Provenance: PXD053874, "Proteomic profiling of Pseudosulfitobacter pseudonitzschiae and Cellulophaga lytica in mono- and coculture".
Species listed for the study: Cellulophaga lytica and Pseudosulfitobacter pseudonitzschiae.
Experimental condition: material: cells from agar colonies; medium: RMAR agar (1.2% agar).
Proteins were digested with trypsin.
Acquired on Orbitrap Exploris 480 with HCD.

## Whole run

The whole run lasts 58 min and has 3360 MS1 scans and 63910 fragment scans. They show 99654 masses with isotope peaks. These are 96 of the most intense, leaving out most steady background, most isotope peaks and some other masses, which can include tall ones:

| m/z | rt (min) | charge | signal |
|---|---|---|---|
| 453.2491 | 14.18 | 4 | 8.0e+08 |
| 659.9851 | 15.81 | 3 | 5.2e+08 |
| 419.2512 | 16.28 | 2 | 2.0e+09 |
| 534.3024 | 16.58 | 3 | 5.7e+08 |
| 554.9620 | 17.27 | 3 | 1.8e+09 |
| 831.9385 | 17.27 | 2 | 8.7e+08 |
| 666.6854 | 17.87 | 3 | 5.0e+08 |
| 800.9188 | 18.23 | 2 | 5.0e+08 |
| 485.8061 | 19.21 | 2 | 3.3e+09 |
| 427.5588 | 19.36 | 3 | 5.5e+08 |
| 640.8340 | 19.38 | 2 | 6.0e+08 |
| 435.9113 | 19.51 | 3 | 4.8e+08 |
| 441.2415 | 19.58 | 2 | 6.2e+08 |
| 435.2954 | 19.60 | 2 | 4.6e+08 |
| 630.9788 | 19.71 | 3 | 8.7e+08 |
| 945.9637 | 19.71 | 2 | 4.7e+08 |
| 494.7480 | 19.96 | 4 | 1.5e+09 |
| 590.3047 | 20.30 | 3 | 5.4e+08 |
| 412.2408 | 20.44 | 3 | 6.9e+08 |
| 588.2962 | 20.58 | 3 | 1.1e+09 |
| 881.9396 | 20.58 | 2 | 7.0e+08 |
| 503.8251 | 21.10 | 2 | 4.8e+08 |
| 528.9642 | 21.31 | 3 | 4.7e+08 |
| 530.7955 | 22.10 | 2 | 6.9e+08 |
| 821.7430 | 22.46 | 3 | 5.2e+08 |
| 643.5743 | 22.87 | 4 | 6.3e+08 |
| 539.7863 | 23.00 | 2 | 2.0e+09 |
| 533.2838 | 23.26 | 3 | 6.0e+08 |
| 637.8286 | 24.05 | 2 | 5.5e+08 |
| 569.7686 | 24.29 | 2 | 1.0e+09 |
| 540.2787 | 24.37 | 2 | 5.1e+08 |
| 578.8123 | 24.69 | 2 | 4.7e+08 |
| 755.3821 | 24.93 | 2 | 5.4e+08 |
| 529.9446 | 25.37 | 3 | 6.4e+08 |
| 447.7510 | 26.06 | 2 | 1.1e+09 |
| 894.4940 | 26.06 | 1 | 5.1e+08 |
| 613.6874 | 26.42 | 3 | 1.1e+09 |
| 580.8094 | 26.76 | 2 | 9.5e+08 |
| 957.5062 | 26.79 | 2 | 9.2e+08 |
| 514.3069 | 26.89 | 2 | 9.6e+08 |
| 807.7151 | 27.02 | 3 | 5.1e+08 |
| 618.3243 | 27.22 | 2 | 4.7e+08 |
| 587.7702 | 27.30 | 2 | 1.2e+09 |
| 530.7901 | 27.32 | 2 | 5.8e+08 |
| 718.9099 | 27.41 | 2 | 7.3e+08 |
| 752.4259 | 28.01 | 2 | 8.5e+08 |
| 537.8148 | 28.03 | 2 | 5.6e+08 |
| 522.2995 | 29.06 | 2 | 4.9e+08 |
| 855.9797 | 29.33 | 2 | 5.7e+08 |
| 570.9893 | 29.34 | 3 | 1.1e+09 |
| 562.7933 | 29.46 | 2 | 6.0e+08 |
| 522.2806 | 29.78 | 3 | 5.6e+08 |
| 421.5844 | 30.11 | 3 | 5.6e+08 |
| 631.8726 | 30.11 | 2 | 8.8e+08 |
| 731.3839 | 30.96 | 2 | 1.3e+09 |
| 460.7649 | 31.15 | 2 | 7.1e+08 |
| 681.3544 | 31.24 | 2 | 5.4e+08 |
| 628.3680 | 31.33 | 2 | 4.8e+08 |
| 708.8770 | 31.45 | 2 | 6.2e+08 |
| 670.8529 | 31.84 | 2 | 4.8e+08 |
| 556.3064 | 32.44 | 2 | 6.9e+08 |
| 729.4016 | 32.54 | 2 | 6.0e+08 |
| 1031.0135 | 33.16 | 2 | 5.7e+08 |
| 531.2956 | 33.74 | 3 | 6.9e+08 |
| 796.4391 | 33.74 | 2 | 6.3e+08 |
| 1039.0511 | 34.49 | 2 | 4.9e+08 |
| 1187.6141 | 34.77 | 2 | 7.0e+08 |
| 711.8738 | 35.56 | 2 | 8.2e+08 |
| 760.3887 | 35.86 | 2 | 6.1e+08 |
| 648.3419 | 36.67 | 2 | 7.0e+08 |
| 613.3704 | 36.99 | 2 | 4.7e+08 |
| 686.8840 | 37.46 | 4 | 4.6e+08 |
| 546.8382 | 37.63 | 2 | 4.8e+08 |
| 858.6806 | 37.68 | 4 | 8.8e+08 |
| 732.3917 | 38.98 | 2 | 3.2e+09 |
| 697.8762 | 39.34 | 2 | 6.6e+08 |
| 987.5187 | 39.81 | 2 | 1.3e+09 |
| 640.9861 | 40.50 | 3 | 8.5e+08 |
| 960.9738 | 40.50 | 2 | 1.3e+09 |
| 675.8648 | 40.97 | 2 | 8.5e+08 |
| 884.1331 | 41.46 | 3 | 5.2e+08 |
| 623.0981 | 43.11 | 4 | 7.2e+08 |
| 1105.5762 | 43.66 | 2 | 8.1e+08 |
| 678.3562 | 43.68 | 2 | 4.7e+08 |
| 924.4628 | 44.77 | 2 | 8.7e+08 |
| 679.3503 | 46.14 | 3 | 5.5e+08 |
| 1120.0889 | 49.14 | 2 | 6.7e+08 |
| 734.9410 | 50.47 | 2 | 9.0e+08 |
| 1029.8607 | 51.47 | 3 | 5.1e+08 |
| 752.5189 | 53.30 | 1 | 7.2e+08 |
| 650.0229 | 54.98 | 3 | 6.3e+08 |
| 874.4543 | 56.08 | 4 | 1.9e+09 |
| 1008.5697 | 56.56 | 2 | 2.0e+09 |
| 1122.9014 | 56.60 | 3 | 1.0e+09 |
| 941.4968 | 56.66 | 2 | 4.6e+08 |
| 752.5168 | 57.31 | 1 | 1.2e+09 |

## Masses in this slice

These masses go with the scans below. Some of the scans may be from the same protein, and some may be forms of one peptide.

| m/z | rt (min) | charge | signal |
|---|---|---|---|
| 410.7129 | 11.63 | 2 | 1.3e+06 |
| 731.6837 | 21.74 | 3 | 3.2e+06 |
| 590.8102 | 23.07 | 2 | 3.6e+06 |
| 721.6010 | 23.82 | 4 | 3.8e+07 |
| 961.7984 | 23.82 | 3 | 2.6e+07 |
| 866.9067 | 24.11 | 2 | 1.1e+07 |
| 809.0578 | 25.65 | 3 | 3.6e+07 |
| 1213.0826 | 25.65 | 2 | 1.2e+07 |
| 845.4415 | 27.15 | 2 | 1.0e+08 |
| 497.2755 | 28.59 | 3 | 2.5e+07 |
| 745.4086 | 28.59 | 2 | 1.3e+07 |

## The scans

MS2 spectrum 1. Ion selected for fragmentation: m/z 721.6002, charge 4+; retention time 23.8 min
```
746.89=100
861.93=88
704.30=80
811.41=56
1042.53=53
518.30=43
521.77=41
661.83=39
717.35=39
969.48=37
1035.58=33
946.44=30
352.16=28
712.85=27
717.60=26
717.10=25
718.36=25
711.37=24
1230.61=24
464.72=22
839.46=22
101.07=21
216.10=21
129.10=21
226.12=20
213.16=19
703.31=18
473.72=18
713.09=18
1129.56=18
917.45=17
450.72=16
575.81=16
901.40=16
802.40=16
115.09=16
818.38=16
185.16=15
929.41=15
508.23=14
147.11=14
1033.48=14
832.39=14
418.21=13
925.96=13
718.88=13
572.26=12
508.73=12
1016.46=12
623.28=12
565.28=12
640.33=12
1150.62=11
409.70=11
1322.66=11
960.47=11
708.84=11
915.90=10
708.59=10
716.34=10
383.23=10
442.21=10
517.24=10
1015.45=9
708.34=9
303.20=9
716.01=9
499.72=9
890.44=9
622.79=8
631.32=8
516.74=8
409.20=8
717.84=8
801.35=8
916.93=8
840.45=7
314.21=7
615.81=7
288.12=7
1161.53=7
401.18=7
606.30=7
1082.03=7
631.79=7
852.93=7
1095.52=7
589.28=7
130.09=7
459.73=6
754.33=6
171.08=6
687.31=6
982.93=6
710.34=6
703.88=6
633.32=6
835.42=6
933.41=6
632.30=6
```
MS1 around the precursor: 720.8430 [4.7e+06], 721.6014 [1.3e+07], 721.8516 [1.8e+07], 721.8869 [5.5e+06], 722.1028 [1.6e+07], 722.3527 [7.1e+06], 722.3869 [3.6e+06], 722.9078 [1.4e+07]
ID: QSSRFDPQSQTEGLGDDPVKASSYGVK
Estimated confidence: 99%
Close rivals: none found
Source protein: Zinc-dependent metalloprotease (Celly_1656, F0RAS4)
Fragment annotation: 101.07 (a1); 129.10 (y1-H2O); 130.09 (y1-NH3); 147.11 (y1); 216.10 (b2); 226.12 (int. PQ); 288.12 (int. TEG); 303.20 (y3); 352.16 (b6-H2O^2+); 401.18 (b7-NH3^2+); 409.70 (b7^2+); 442.21 (b4-NH3); 464.72 (b8-H2O^2+); 473.72 (b8^2+); 508.23 (b9-H2O^2+); 508.73 (b9-NH3^2+); 517.24 (b9^2+); 518.30 (y10^2+); 572.26 (b10-H2O^2+); 575.81 (y11^2+); 589.28 (b5-NH3); 606.30 (b5); 622.79 (b11-H2O^2+); 623.28 (b11-NH3^2+); 631.79 (b11^2+); 633.32 (y12^2+); 640.33 (y6); 661.83 (y13^2+); 687.31 (b12-H2O^2+); 703.31 (b6-H2O); 704.30 (b6-NH3); 711.37 (y7); 717.10 (p-H2O^4+); 717.35 (p-NH3^4+); 717.60 (p-NH3^4+ M+1); 717.84 (p-NH3^4+ M+2); 746.89 (y15^2+); 801.35 (b7-NH3); 802.40 (y16-H2O^2+); 811.41 (y16^2+); 818.38 (b7); 839.46 (y8); 852.93 (y17-H2O^2+); 861.93 (y17^2+); 915.90 (b17-H2O^2+); 917.45 (y18-NH3^2+); 925.96 (y18^2+); 929.41 (b8-NH3); 946.44 (b8); 960.47 (y19-H2O^2+); 969.48 (y19^2+); 1015.45 (b9-H2O); 1033.48 (b9); 1035.58 (y10); 1082.03 (y21^2+); 1150.62 (y11); 1161.53 (b10); 1322.66 (y13)

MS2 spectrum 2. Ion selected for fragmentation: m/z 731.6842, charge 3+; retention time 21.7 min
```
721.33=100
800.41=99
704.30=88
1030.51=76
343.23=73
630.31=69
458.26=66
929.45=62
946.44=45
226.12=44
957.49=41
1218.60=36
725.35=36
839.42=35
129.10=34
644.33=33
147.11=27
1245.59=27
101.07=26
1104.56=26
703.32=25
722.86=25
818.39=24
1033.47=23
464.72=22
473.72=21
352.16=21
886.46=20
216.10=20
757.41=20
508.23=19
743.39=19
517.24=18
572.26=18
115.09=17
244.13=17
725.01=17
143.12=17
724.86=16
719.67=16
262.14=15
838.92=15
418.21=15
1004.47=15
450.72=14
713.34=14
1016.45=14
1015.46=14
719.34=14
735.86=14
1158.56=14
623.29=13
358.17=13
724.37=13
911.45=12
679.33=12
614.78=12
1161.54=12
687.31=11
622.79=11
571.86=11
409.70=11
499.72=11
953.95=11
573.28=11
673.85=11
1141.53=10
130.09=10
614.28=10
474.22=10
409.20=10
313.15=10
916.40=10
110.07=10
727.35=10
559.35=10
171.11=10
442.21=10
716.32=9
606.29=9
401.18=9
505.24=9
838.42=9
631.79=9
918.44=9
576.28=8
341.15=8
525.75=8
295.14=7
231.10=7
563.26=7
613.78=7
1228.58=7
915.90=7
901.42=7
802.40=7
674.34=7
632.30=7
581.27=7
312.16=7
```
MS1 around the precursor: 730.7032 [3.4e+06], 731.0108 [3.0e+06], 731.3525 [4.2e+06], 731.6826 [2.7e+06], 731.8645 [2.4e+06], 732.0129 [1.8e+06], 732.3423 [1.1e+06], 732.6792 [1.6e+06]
ID: QSSRFDPQSQTEGLGDDPVK as its M+2 isotope
Estimated confidence: 99%
Close rivals: none found
Source protein: Zinc-dependent metalloprotease (Celly_1656, F0RAS4)
Fragment annotation: 101.07 (a1); 129.10 (y1-H2O); 130.09 (y1-NH3); 143.12 (int. GL-CO); 147.11 (y1); 171.11 (int. GL); 216.10 (b2); 226.12 (int. PQ); 231.10 (int. TE); 295.14 (b5-NH3^2+); 312.16 (int. DPV); 313.15 (int. PQS); 341.15 (int. DPQ); 343.23 (y3); 352.16 (b6-H2O^2+); 401.18 (b7-NH3^2+); 409.70 (b7^2+); 442.21 (b4-NH3); 458.26 (y4); 464.72 (b8-H2O^2+); 473.72 (b8^2+); 508.23 (b9-H2O^2+); 517.24 (b9^2+); 572.26 (b10-H2O^2+); 573.28 (y5); 581.27 (b10^2+); 606.29 (b5); 622.79 (b11-H2O^2+); 623.29 (b11-NH3^2+); 630.31 (y6); 631.79 (b11^2+); 687.31 (b12-H2O^2+); 703.32 (b6-H2O); 704.30 (b6-NH3); 721.33 (b6); 725.01 (p-H2O^3+); 725.35 (p-H2O^3+ M+1); 727.35 (y14-NH3^2+); 735.86 (y14^2+); 743.39 (y7); 800.41 (y8); 911.45 (y9-H2O); 915.90 (b17-H2O^2+); 916.40 (b17-NH3^2+); 918.44 (a8); 929.45 (y9); 946.44 (b8); 1015.46 (b9-H2O); 1016.45 (b9-NH3); 1030.51 (y10); 1033.47 (b9); 1141.53 (y11-NH3); 1158.56 (y11); 1161.54 (b10); 1245.59 (y12)

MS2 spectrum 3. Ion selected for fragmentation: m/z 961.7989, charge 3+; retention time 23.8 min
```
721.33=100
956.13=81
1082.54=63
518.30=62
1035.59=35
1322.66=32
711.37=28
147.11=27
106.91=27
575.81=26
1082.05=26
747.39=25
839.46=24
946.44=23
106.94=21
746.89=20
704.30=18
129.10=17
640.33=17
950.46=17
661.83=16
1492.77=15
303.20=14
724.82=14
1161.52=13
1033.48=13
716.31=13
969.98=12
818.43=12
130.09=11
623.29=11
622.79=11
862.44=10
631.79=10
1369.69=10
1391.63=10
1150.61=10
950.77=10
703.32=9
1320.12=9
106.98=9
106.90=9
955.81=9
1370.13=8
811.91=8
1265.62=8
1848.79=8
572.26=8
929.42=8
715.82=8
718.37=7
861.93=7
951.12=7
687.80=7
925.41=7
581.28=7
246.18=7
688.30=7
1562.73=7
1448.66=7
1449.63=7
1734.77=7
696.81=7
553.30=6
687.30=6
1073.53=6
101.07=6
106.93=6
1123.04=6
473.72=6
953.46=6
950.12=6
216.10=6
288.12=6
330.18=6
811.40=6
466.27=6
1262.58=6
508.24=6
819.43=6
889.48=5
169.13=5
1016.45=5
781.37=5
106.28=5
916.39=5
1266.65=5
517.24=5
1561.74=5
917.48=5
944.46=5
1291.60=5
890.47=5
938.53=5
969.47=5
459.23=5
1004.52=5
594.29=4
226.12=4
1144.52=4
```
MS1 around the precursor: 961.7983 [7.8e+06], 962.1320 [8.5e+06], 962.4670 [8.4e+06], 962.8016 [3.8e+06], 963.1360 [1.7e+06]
Same neutral mass as scan 1, in a different charge state and at about the same time. Shared peaks include that scan's y11^2+, y13, y13^2+, y15^2+, y16^2+, y17^2+, y19^2+ and y21^2+.
ID: QSSRFDPQSQTEGLGDDPVKASSYGVK
Estimated confidence: 99%
Close rivals: none found
Source protein: Zinc-dependent metalloprotease (Celly_1656, F0RAS4)
Fragment annotation: 101.07 (a1); 129.10 (y1-H2O); 130.09 (y1-NH3); 147.11 (y1); 216.10 (b2); 226.12 (int. PQ); 246.18 (y2); 288.12 (int. TEG); 303.20 (y3); 459.23 (b4); 466.27 (y4); 473.72 (b8^2+); 508.24 (b9-H2O^2+); 517.24 (b9^2+); 518.30 (y10^2+); 553.30 (y5); 572.26 (b10-H2O^2+); 575.81 (y11^2+); 581.28 (b10^2+); 622.79 (b11-H2O^2+); 623.29 (b11-NH3^2+); 631.79 (b11^2+); 640.33 (y6); 661.83 (y13^2+); 687.30 (b12-H2O^2+); 687.80 (b12-NH3^2+); 703.32 (b6-H2O); 704.30 (b6-NH3); 711.37 (y7); 715.82 (b13-H2O^2+); 716.31 (b13-NH3^2+); 718.37 (y14^2+); 721.33 (b6); 724.82 (b13^2+); 746.89 (y15^2+); 747.39 (y15^2+ M+1); 781.37 (b14^2+); 811.40 (y16^2+); 811.91 (y16^2+ M+1); 839.46 (y8); 861.93 (y17^2+); 862.44 (y17^2+ M+1); 916.39 (b17-NH3^2+); 929.42 (b8-NH3); 938.53 (y9); 946.44 (b8); 955.81 (p-H2O^3+); 956.13 (p-NH3^3+); 969.47 (y19^2+); 1016.45 (b9-NH3); 1033.48 (b9); 1035.59 (y10); 1073.53 (y21-NH3^2+); 1082.05 (y21^2+); 1150.61 (y11); 1161.52 (b10); 1262.58 (b11); 1265.62 (y12); 1322.66 (y13); 1391.63 (b12); 1448.66 (b13); 1492.77 (y15); 1561.74 (b14); 1848.79 (b17)

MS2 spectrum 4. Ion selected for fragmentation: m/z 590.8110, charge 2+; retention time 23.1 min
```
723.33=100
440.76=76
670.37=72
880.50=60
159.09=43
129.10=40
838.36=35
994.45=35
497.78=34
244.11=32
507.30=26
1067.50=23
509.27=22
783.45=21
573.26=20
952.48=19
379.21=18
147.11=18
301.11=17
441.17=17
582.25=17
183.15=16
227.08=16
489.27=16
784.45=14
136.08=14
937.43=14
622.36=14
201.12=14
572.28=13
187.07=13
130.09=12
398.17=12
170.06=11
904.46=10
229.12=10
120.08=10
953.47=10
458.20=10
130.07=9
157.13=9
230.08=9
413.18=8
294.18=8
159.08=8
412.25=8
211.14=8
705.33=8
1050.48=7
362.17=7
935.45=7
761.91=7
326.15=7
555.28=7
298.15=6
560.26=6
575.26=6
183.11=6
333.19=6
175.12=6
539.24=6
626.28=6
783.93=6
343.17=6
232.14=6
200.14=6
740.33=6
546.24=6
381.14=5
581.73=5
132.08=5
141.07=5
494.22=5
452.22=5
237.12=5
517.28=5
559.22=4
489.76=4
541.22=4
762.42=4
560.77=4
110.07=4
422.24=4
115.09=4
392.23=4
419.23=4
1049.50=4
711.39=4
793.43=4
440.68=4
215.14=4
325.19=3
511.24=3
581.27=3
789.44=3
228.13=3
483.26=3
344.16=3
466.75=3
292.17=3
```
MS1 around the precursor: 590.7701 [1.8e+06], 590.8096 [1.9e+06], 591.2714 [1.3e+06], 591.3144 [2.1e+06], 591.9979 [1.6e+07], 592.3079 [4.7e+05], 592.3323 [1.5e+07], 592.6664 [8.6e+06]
ID: ADNPIYKFGR
Estimated confidence: 99%
Close rivals: none found
Source protein: Zinc-dependent metalloprotease (Celly_1656, F0RAS4)
Fragment annotation: 120.08 (F immonium); 136.08 (Y immonium); 159.08 (a2); 175.12 (y1); 187.07 (b2); 232.14 (y2); 301.11 (b3); 325.19 (int. NPI); 379.21 (y3); 381.14 (b4-NH3); 392.23 (y6^2+); 398.17 (b4); 440.76 (y7^2+); 483.26 (a5); 489.27 (y8-NH3^2+); 494.22 (b5-NH3); 497.78 (y8^2+); 507.30 (y4); 511.24 (b5); 670.37 (y5); 783.45 (y6); 880.50 (y7)

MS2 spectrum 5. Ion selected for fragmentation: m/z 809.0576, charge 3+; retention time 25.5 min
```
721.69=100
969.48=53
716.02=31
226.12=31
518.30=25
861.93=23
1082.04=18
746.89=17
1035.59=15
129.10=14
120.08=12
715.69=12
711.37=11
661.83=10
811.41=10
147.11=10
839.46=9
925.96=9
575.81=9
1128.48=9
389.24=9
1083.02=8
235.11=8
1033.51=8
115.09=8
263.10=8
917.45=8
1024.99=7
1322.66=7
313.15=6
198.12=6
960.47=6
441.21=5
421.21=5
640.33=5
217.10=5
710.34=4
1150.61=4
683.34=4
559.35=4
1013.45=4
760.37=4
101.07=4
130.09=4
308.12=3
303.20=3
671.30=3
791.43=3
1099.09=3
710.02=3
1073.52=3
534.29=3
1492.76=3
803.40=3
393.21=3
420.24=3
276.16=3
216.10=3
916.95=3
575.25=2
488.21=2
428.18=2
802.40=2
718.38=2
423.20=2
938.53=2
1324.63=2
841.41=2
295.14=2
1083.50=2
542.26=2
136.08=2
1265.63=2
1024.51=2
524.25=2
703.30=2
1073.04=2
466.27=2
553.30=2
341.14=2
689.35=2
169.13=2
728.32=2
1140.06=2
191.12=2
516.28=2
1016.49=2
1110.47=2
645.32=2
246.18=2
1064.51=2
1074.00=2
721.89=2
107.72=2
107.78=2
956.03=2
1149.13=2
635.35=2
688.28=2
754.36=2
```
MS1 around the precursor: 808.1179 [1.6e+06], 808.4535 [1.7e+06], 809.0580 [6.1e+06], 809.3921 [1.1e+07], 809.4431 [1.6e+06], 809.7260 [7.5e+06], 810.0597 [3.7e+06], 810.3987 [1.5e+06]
Relative to scan 1, the neutral mass is about 458.22 Da lighter. Recurring here: scan 1's y13, y13^2+, y15^2+, y16^2+, y17^2+, y18^2+, y19^2+ and y21^2+. Moved by the same mass: that scan's b8 to 488.21 (b4 here), b9 to 575.25 (b5 here), b10 to 703.30 (b6 here).
ID: FDPQSQTEGLGDDPVKASSYGVK
Estimated confidence: 99%
Close rivals: none found
Source protein: Zinc-dependent metalloprotease (Celly_1656, F0RAS4)
Fragment annotation: 101.07 (Q immonium); 120.08 (F immonium); 129.10 (y1-H2O); 130.09 (y1-NH3); 136.08 (Y immonium); 147.11 (y1); 198.12 (int. PQ-CO); 216.10 (int. QS); 226.12 (int. PQ); 235.11 (a2); 246.18 (y2); 263.10 (b2); 295.14 (int. PQS-H2O); 303.20 (y3); 308.12 (int. SYG); 313.15 (int. PQS); 341.14 (int. DPQ); 420.24 (y8^2+); 428.18 (int. DPQS); 441.21 (int. PQSQ); 466.27 (y4); 488.21 (b4); 518.30 (y10^2+); 542.26 (int. PQSQT); 553.30 (y5); 575.25 (b5); 575.81 (y11^2+); 640.33 (y6); 661.83 (y13^2+); 671.30 (int. PQSQTE); 703.30 (b6); 711.37 (y7); 718.38 (y14^2+); 721.69 (y21^3+); 746.89 (y15^2+); 802.40 (y16-H2O^2+); 811.41 (y16^2+); 839.46 (y8); 861.93 (y17^2+); 916.95 (y18-H2O^2+); 917.45 (y18-NH3^2+); 925.96 (y18^2+); 938.53 (y9); 960.47 (y19-H2O^2+); 969.48 (y19^2+); 1024.51 (y20-H2O^2+); 1024.99 (y20-NH3^2+); 1033.51 (y20^2+); 1035.59 (y10); 1073.04 (y21-H2O^2+); 1073.52 (y21-NH3^2+); 1082.04 (y21^2+); 1150.61 (y11); 1265.63 (y12); 1322.66 (y13); 1492.76 (y15)

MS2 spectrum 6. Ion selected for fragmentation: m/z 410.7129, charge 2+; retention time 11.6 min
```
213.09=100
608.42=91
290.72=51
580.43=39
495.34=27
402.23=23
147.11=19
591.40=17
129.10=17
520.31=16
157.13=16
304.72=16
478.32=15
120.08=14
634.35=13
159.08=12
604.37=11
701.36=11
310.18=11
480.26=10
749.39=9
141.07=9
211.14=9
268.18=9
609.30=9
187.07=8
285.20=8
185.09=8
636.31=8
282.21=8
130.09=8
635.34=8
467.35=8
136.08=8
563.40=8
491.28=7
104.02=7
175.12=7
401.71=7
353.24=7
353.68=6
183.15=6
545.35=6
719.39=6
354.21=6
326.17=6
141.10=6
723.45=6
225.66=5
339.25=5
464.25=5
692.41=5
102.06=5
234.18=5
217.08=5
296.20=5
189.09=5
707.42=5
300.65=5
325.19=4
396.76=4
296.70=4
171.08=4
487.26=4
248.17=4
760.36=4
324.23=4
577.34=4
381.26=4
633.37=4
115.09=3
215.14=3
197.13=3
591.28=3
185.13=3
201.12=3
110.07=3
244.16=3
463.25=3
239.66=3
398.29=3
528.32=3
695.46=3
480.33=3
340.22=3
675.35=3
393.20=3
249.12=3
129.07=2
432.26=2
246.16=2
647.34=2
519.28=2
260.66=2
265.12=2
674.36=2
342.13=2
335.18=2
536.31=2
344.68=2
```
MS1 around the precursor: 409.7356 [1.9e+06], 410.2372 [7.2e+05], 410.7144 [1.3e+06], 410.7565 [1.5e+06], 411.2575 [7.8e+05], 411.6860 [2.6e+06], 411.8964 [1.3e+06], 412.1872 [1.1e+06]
Against scan 4, this peptide measures about 360.20 Da lighter. Shared peaks include scan 4's b2. Moved by the same mass, divided by the ion's charge: scan 4's y4 to 147.11 (y1 here), y5 to 310.18 (y2 here), y7 to 520.31 (y4 here), y7^2+ to 260.66 (y4^2+ here).
ID: ADNPIYK
Estimated confidence: 90%
Close rivals: none found
Source protein: Zinc-dependent metalloprotease (Celly_1656, F0RAS4)
Fragment annotation: 129.10 (y1-H2O); 130.09 (y1-NH3); 136.08 (Y immonium); 147.11 (y1); 159.08 (a2); 187.07 (b2); 260.66 (y4^2+); 310.18 (y2); 401.71 (p-H2O^2+); 520.31 (y4); 634.35 (y5); 749.39 (y6)

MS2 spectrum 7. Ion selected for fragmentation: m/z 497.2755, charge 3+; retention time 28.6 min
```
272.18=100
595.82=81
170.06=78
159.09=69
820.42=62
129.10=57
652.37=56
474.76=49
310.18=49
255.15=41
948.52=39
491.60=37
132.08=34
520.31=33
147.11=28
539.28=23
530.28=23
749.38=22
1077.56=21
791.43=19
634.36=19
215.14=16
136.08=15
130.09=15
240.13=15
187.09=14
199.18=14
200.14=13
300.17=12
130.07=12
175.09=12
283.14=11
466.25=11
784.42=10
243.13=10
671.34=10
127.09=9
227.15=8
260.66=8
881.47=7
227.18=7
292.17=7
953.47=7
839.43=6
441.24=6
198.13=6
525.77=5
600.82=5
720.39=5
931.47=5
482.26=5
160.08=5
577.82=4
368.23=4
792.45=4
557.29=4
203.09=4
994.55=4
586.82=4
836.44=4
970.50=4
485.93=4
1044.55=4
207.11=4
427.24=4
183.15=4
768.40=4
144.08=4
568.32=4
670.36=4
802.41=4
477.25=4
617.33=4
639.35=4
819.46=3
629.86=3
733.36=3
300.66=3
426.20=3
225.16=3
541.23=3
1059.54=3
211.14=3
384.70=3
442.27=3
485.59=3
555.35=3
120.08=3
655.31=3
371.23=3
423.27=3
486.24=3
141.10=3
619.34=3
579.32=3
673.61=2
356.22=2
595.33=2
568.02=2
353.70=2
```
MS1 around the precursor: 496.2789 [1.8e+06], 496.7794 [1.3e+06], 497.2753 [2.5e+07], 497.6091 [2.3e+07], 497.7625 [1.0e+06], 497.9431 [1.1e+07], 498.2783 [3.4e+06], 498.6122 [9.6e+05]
Relative to scan 6, this peptide measures about 669.39 Da heavier. The peaks in common include scan 6's y1, y2, y4, y4^2+, y5 and y6.
ID: WILEKADNPIYK
Estimated confidence: 99%
Close rivals: none found
Source protein: Zinc-dependent metalloprotease (Celly_1656, F0RAS4)
Fragment annotation: 129.10 (y1-H2O); 130.09 (y1-NH3); 136.08 (Y immonium); 147.11 (y1); 159.09 (W immonium); 183.15 (int. PI-CO); 199.18 (int. IL-CO); 211.14 (int. PI); 215.14 (int. LE-CO); 227.18 (int. IL); 243.13 (int. LE); 260.66 (y4^2+); 272.18 (a2); 292.17 (y2-H2O); 300.17 (b2); 310.18 (y2); 356.22 (int. ILE); 371.23 (int. LEK); 423.27 (y3); 466.25 (y8-NH3^2+); 474.76 (y8^2+); 491.60 (p-NH3^3+); 520.31 (y4); 525.77 (b9-NH3^2+); 530.28 (y9-H2O^2+); 539.28 (y9^2+); 586.82 (y10-H2O^2+); 595.82 (y10^2+); 617.33 (y5-NH3); 634.36 (y5); 652.37 (y11^2+); 749.38 (y6); 802.41 (y7-H2O); 820.42 (y7); 839.43 (b7-NH3); 948.52 (y8); 953.47 (b8-NH3); 970.50 (b8); 1059.54 (y9-H2O); 1077.56 (y9)

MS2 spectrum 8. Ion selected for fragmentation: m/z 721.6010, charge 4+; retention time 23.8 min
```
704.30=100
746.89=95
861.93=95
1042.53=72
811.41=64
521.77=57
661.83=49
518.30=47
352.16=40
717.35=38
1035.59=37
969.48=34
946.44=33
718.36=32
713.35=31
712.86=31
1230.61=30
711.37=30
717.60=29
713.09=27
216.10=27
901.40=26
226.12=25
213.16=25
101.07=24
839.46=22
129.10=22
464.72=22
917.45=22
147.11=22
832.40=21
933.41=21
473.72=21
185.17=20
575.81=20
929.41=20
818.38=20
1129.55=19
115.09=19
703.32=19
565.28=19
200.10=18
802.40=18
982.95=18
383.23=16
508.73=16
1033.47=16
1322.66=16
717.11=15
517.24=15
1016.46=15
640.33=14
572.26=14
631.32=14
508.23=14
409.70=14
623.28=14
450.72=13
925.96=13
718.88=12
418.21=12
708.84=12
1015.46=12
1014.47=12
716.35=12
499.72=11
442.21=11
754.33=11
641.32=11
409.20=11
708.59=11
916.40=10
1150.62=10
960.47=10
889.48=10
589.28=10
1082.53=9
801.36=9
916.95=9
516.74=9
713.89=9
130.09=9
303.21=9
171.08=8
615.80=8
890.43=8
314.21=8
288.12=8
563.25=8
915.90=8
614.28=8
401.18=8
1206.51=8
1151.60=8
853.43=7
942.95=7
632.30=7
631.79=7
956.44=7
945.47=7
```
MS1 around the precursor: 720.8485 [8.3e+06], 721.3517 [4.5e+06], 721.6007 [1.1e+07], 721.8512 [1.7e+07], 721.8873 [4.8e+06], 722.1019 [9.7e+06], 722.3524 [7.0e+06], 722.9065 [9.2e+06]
Same neutral mass as scan 3, in a different charge state and at about the same time. The peaks in common include that scan's y11, y11^2+, y13, y13^2+, y15^2+, y16^2+, y17^2+ and y19^2+.
ID: QSSRFDPQSQTEGLGDDPVKASSYGVK
Estimated confidence: 99%
Close rivals: none found
Source protein: Zinc-dependent metalloprotease (Celly_1656, F0RAS4)
Fragment annotation: 101.07 (a1); 129.10 (y1-H2O); 130.09 (y1-NH3); 147.11 (y1); 216.10 (b2); 226.12 (int. PQ); 288.12 (int. TEG); 303.21 (y3); 352.16 (b6-H2O^2+); 401.18 (b7-NH3^2+); 409.70 (b7^2+); 442.21 (b4-NH3); 464.72 (b8-H2O^2+); 473.72 (b8^2+); 508.23 (b9-H2O^2+); 508.73 (b9-NH3^2+); 517.24 (b9^2+); 518.30 (y10^2+); 572.26 (b10-H2O^2+); 575.81 (y11^2+); 623.28 (b11-NH3^2+); 631.79 (b11^2+); 640.33 (y6); 661.83 (y13^2+); 703.32 (b6-H2O); 704.30 (b6-NH3); 711.37 (y7); 717.35 (p-NH3^4+); 717.60 (p-NH3^4+ M+1); 746.89 (y15^2+); 802.40 (y16-H2O^2+); 811.41 (y16^2+); 818.38 (b7); 839.46 (y8); 853.43 (y17-NH3^2+); 861.93 (y17^2+); 915.90 (b17-H2O^2+); 916.40 (b17-NH3^2+); 916.95 (y18-H2O^2+); 917.45 (y18-NH3^2+); 925.96 (y18^2+); 929.41 (b8-NH3); 946.44 (b8); 960.47 (y19-H2O^2+); 969.48 (y19^2+); 1015.46 (b9-H2O); 1016.46 (b9-H2O M+1); 1033.47 (b9); 1035.59 (y10); 1150.62 (y11); 1322.66 (y13)

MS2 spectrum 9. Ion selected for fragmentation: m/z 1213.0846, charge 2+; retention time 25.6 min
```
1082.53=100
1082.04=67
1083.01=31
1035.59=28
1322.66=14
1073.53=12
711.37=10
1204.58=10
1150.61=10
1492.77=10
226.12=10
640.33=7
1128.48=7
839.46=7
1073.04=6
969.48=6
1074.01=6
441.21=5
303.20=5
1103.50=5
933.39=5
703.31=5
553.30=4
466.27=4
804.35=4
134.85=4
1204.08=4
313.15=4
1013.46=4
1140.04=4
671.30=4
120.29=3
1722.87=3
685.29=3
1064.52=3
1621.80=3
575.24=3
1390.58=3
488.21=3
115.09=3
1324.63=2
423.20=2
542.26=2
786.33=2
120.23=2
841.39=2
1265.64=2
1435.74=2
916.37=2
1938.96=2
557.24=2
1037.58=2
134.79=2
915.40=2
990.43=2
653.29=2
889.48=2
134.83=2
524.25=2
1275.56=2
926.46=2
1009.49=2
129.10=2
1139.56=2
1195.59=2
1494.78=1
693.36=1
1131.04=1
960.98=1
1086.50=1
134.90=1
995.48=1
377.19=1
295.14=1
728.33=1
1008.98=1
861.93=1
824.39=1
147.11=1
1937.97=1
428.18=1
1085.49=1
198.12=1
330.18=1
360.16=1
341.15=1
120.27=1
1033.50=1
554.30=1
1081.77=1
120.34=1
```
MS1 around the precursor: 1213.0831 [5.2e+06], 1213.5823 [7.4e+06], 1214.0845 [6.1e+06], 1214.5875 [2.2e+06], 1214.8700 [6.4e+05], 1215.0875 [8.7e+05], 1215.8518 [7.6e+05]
The same neutral mass as scan 5, in a different charge state and at about the same time. The peaks in common include that scan's y11, y12, y13, y15, y17^2+, y19^2+, y20^2+ and y21^2+.
ID: FDPQSQTEGLGDDPVKASSYGVK
Estimated confidence: 99%
Close rivals: none found
Source protein: Zinc-dependent metalloprotease (Celly_1656, F0RAS4)
Fragment annotation: 129.10 (y1-H2O); 147.11 (y1); 198.12 (int. PQ-CO); 226.12 (int. PQ); 295.14 (int. PQS-H2O); 303.20 (y3); 313.15 (int. PQS); 341.15 (int. DPQ); 360.16 (b3); 441.21 (int. PQSQ); 466.27 (y4); 488.21 (b4); 542.26 (int. PQSQT); 553.30 (y5); 557.24 (b5-H2O); 575.24 (b5); 640.33 (y6); 671.30 (int. PQSQTE); 685.29 (b6-H2O); 693.36 (y7-H2O); 703.31 (b6); 711.37 (y7); 804.35 (b7); 839.46 (y8); 861.93 (y17^2+); 916.37 (b8-NH3); 933.39 (b8); 960.98 (y19-NH3^2+); 969.48 (y19^2+); 990.43 (b9); 1033.50 (y20^2+); 1035.59 (y10); 1073.04 (y21-H2O^2+); 1073.53 (y21-NH3^2+); 1082.04 (y21^2+); 1085.49 (b10-H2O); 1086.50 (b10-H2O M+1); 1103.50 (b10); 1139.56 (y22^2+); 1140.04 (b22^2+); 1150.61 (y11); 1204.08 (p-H2O^2+); 1204.58 (p-NH3^2+); 1265.64 (y12); 1275.56 (b12); 1322.66 (y13); 1390.58 (b13); 1435.74 (y14); 1492.77 (y15); 1621.80 (y16); 1722.87 (y17); 1937.97 (y19); 1938.96 (y19 M+1)

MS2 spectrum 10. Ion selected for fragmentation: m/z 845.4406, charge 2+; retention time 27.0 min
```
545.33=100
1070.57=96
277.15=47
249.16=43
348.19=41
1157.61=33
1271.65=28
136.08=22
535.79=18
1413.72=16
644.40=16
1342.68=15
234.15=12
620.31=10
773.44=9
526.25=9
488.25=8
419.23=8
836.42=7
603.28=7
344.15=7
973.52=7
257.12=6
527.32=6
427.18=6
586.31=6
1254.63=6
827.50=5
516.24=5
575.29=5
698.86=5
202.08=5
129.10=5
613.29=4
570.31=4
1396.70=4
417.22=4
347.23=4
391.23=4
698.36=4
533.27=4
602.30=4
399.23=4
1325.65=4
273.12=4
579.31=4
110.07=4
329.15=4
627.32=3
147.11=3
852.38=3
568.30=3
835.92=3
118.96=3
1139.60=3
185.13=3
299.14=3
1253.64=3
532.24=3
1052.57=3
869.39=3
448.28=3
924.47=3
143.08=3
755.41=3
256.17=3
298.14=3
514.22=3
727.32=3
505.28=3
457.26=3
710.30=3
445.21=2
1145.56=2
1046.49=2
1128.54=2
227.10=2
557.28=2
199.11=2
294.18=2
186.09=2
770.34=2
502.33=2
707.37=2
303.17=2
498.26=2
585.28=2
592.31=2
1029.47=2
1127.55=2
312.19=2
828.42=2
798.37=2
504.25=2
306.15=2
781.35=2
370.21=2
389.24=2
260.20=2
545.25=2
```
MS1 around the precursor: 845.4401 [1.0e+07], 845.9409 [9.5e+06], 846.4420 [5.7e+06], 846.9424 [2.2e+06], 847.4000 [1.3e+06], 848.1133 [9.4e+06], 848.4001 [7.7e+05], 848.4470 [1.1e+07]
ID: YLAANSPEAEVPTLSK
Estimated confidence: 99%
Close rivals: none found
Source protein: Zinc-dependent metalloprotease (Celly_1656, F0RAS4)
Fragment annotation: 129.10 (y1-H2O); 136.08 (Y immonium); 143.08 (int. AA); 147.11 (y1); 185.13 (int. LA); 186.09 (int. AN); 199.11 (int. PT); 202.08 (int. NS); 227.10 (int. PE); 234.15 (y2); 249.16 (a2); 256.17 (int. LAA); 257.12 (int. AAN); 273.12 (int. ANS); 277.15 (b2); 294.18 (int. PTL-H2O); 298.14 (int. PEA); 299.14 (int. NSP); 312.19 (int. PTL); 347.23 (y3); 348.19 (b3); 370.21 (int. LAAN); 391.23 (a4); 399.23 (int. PTLS); 419.23 (b4); 427.18 (int. PEAE); 448.28 (y4); 505.28 (a5); 516.24 (b5-NH3); 526.25 (int. PEAEV); 527.32 (y5-H2O); 533.27 (b5); 535.79 (y10^2+); 545.33 (y5); 579.31 (y11^2+); 592.31 (a6); 602.30 (b6-H2O); 603.28 (b6-NH3); 620.31 (b6); 627.32 (y12-H2O^2+); 644.40 (y6); 698.36 (y14-H2O^2+); 698.86 (y14-NH3^2+); 707.37 (y14^2+); 773.44 (y7); 973.52 (y9); 1046.49 (b10); 1052.57 (y10-H2O); 1070.57 (y10); 1139.60 (y11-H2O); 1145.56 (b11); 1157.61 (y11); 1253.64 (y12-H2O); 1254.63 (y12-NH3); 1271.65 (y12); 1325.65 (b13-H2O); 1342.68 (y13); 1396.70 (y14-NH3); 1413.72 (y14)

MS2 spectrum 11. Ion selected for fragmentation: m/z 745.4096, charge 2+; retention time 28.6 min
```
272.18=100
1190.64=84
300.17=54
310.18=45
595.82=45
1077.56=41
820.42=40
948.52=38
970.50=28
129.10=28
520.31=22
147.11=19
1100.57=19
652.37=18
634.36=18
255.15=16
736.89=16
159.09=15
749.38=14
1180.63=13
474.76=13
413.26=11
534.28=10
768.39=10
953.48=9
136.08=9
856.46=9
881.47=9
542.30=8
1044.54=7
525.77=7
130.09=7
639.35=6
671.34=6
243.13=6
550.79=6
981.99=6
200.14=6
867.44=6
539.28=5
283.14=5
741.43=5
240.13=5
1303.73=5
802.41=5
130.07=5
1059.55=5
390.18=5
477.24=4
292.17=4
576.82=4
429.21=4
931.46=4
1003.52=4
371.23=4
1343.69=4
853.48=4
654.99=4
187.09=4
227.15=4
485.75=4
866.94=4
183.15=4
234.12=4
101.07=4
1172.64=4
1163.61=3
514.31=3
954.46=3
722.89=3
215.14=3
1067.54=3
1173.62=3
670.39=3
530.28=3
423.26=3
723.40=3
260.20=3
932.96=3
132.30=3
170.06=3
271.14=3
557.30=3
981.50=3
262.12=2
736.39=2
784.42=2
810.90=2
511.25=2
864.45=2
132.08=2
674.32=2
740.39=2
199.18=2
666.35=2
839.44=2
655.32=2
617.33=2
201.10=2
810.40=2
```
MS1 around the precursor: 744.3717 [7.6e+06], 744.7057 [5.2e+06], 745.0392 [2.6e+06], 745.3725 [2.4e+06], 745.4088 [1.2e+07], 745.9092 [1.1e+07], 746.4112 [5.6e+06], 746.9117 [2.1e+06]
Same neutral mass as scan 7, at another charge and at about the same time. Shared peaks include scan 7's y6, y7, y8, y8^2+, y9, y9^2+, y10^2+ and y11^2+.
ID: WILEKADNPIYK
Estimated confidence: 99%
Close rivals: none found
Source protein: Zinc-dependent metalloprotease (Celly_1656, F0RAS4)
Fragment annotation: 129.10 (y1-H2O); 130.09 (y1-NH3); 136.08 (Y immonium); 147.11 (y1); 159.09 (W immonium); 215.14 (int. LE-CO); 243.13 (int. LE); 272.18 (a2); 292.17 (y2-H2O); 300.17 (b2); 310.18 (y2); 371.23 (int. LEK); 413.26 (b3); 423.26 (y3); 429.21 (int. KADN); 474.76 (y8^2+); 477.24 (b8-NH3^2+); 485.75 (b8^2+); 514.31 (a4); 520.31 (y4); 525.77 (b9-NH3^2+); 534.28 (b9^2+); 539.28 (y9^2+); 542.30 (b4); 595.82 (y10^2+); 617.33 (y5-NH3); 634.36 (y5); 652.37 (y11^2+); 670.39 (b5); 736.39 (p-H2O^2+); 736.89 (p-NH3^2+); 741.43 (b6); 749.38 (y6); 802.41 (y7-H2O); 820.42 (y7); 839.44 (b7-NH3); 856.46 (b7); 948.52 (y8); 953.48 (b8-NH3); 970.50 (b8); 1059.55 (y9-H2O); 1077.56 (y9); 1163.61 (b10-NH3); 1172.64 (y10-H2O); 1173.62 (y10-NH3); 1180.63 (b10); 1190.64 (y10); 1303.73 (y11); 1343.69 (b11)

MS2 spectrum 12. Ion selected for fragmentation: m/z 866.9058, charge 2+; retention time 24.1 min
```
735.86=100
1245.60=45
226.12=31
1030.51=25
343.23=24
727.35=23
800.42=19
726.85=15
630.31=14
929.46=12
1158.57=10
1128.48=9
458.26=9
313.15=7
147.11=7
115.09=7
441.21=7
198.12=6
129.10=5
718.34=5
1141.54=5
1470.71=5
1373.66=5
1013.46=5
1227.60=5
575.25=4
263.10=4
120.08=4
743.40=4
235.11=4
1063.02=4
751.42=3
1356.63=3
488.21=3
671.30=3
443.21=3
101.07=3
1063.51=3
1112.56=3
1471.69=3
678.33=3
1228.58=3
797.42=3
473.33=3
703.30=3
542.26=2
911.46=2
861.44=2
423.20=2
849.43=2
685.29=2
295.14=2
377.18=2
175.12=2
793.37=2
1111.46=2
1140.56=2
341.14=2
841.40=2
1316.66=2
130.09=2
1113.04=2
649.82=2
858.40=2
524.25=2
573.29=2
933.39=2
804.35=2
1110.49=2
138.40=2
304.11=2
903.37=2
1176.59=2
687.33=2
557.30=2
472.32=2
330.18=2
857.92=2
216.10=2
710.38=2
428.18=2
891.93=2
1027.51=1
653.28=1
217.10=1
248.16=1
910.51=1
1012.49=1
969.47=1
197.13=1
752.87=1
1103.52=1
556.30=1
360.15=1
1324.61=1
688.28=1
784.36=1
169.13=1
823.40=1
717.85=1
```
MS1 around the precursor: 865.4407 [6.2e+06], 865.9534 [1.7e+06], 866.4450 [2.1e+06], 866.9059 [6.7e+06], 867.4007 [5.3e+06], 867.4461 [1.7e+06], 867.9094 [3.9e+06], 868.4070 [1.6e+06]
Against scan 5, this peptide measures about 692.35 Da lighter. Recurring here: scan 5's b2, b4, b5, b6 and y1. Moved by the same mass, divided by the ion's charge: that scan's y10 to 343.23 (y3 here), y11 to 458.26 (y4 here), y13 to 630.31 (y6 here), y15 to 800.42 (y8 here), y20^2+ to 687.33 (y13^2+ here).
ID: FDPQSQTEGLGDDPVK
Estimated confidence: 99%
Close rivals: none found
Source protein: Zinc-dependent metalloprotease (Celly_1656, F0RAS4)
Fragment annotation: 101.07 (Q immonium); 120.08 (F immonium); 129.10 (y1-H2O); 130.09 (y1-NH3); 147.11 (y1); 169.13 (int. PV-CO); 197.13 (int. PV); 198.12 (int. PQ-CO); 216.10 (int. QS); 226.12 (int. PQ); 235.11 (a2); 263.10 (b2); 295.14 (int. PQS-H2O); 313.15 (int. PQS); 341.14 (int. DPQ); 343.23 (y3); 360.15 (b3); 428.18 (int. DPQS); 441.21 (int. PQSQ); 458.26 (y4); 488.21 (b4); 542.26 (int. PQSQT); 573.29 (y5); 575.25 (b5); 630.31 (y6); 671.30 (int. PQSQTE); 678.33 (y13-H2O^2+); 685.29 (b6-H2O); 687.33 (y13^2+); 703.30 (b6); 726.85 (y14-H2O^2+); 727.35 (y14-NH3^2+); 735.86 (y14^2+); 743.40 (y7); 784.36 (y15-H2O^2+); 793.37 (y15^2+); 800.42 (y8); 804.35 (b7); 911.46 (y9-H2O); 929.46 (y9); 933.39 (b8); 1012.49 (y10-H2O); 1030.51 (y10); 1140.56 (y11-H2O); 1141.54 (y11-NH3); 1158.57 (y11); 1228.58 (y12-NH3); 1245.60 (y12); 1356.63 (y13-NH3); 1373.66 (y13); 1470.71 (y14)

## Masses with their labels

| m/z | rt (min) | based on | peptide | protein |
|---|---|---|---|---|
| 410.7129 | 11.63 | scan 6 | ADNPIYK | Zinc-dependent metalloprotease (F0RAS4) |
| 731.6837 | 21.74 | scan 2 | QSSRFDPQSQTEGLGDDPVK as its M+2 isotope | Zinc-dependent metalloprotease (F0RAS4) |
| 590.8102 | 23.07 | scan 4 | ADNPIYKFGR | Zinc-dependent metalloprotease (F0RAS4) |
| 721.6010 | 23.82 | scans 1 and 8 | QSSRFDPQSQTEGLGDDPVKASSYGVK | Zinc-dependent metalloprotease (F0RAS4) |
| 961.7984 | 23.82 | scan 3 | QSSRFDPQSQTEGLGDDPVKASSYGVK | Zinc-dependent metalloprotease (F0RAS4) |
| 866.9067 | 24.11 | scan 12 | FDPQSQTEGLGDDPVK | Zinc-dependent metalloprotease (F0RAS4) |
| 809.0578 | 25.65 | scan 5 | FDPQSQTEGLGDDPVKASSYGVK | Zinc-dependent metalloprotease (F0RAS4) |
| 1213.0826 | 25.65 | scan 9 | FDPQSQTEGLGDDPVKASSYGVK | Zinc-dependent metalloprotease (F0RAS4) |
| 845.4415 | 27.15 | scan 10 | YLAANSPEAEVPTLSK | Zinc-dependent metalloprotease (F0RAS4) |
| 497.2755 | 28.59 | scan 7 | WILEKADNPIYK | Zinc-dependent metalloprotease (F0RAS4) |
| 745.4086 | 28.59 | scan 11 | WILEKADNPIYK | Zinc-dependent metalloprotease (F0RAS4) |

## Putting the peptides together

- Scans 1, 2, 3, 4, 5, 6, 7, 8, 9, 10, 11 and 12: 8 peptides of Zinc-dependent metalloprotease (Celly_1656, F0RAS4). These scans cover residues 520-577 of its 818 residues.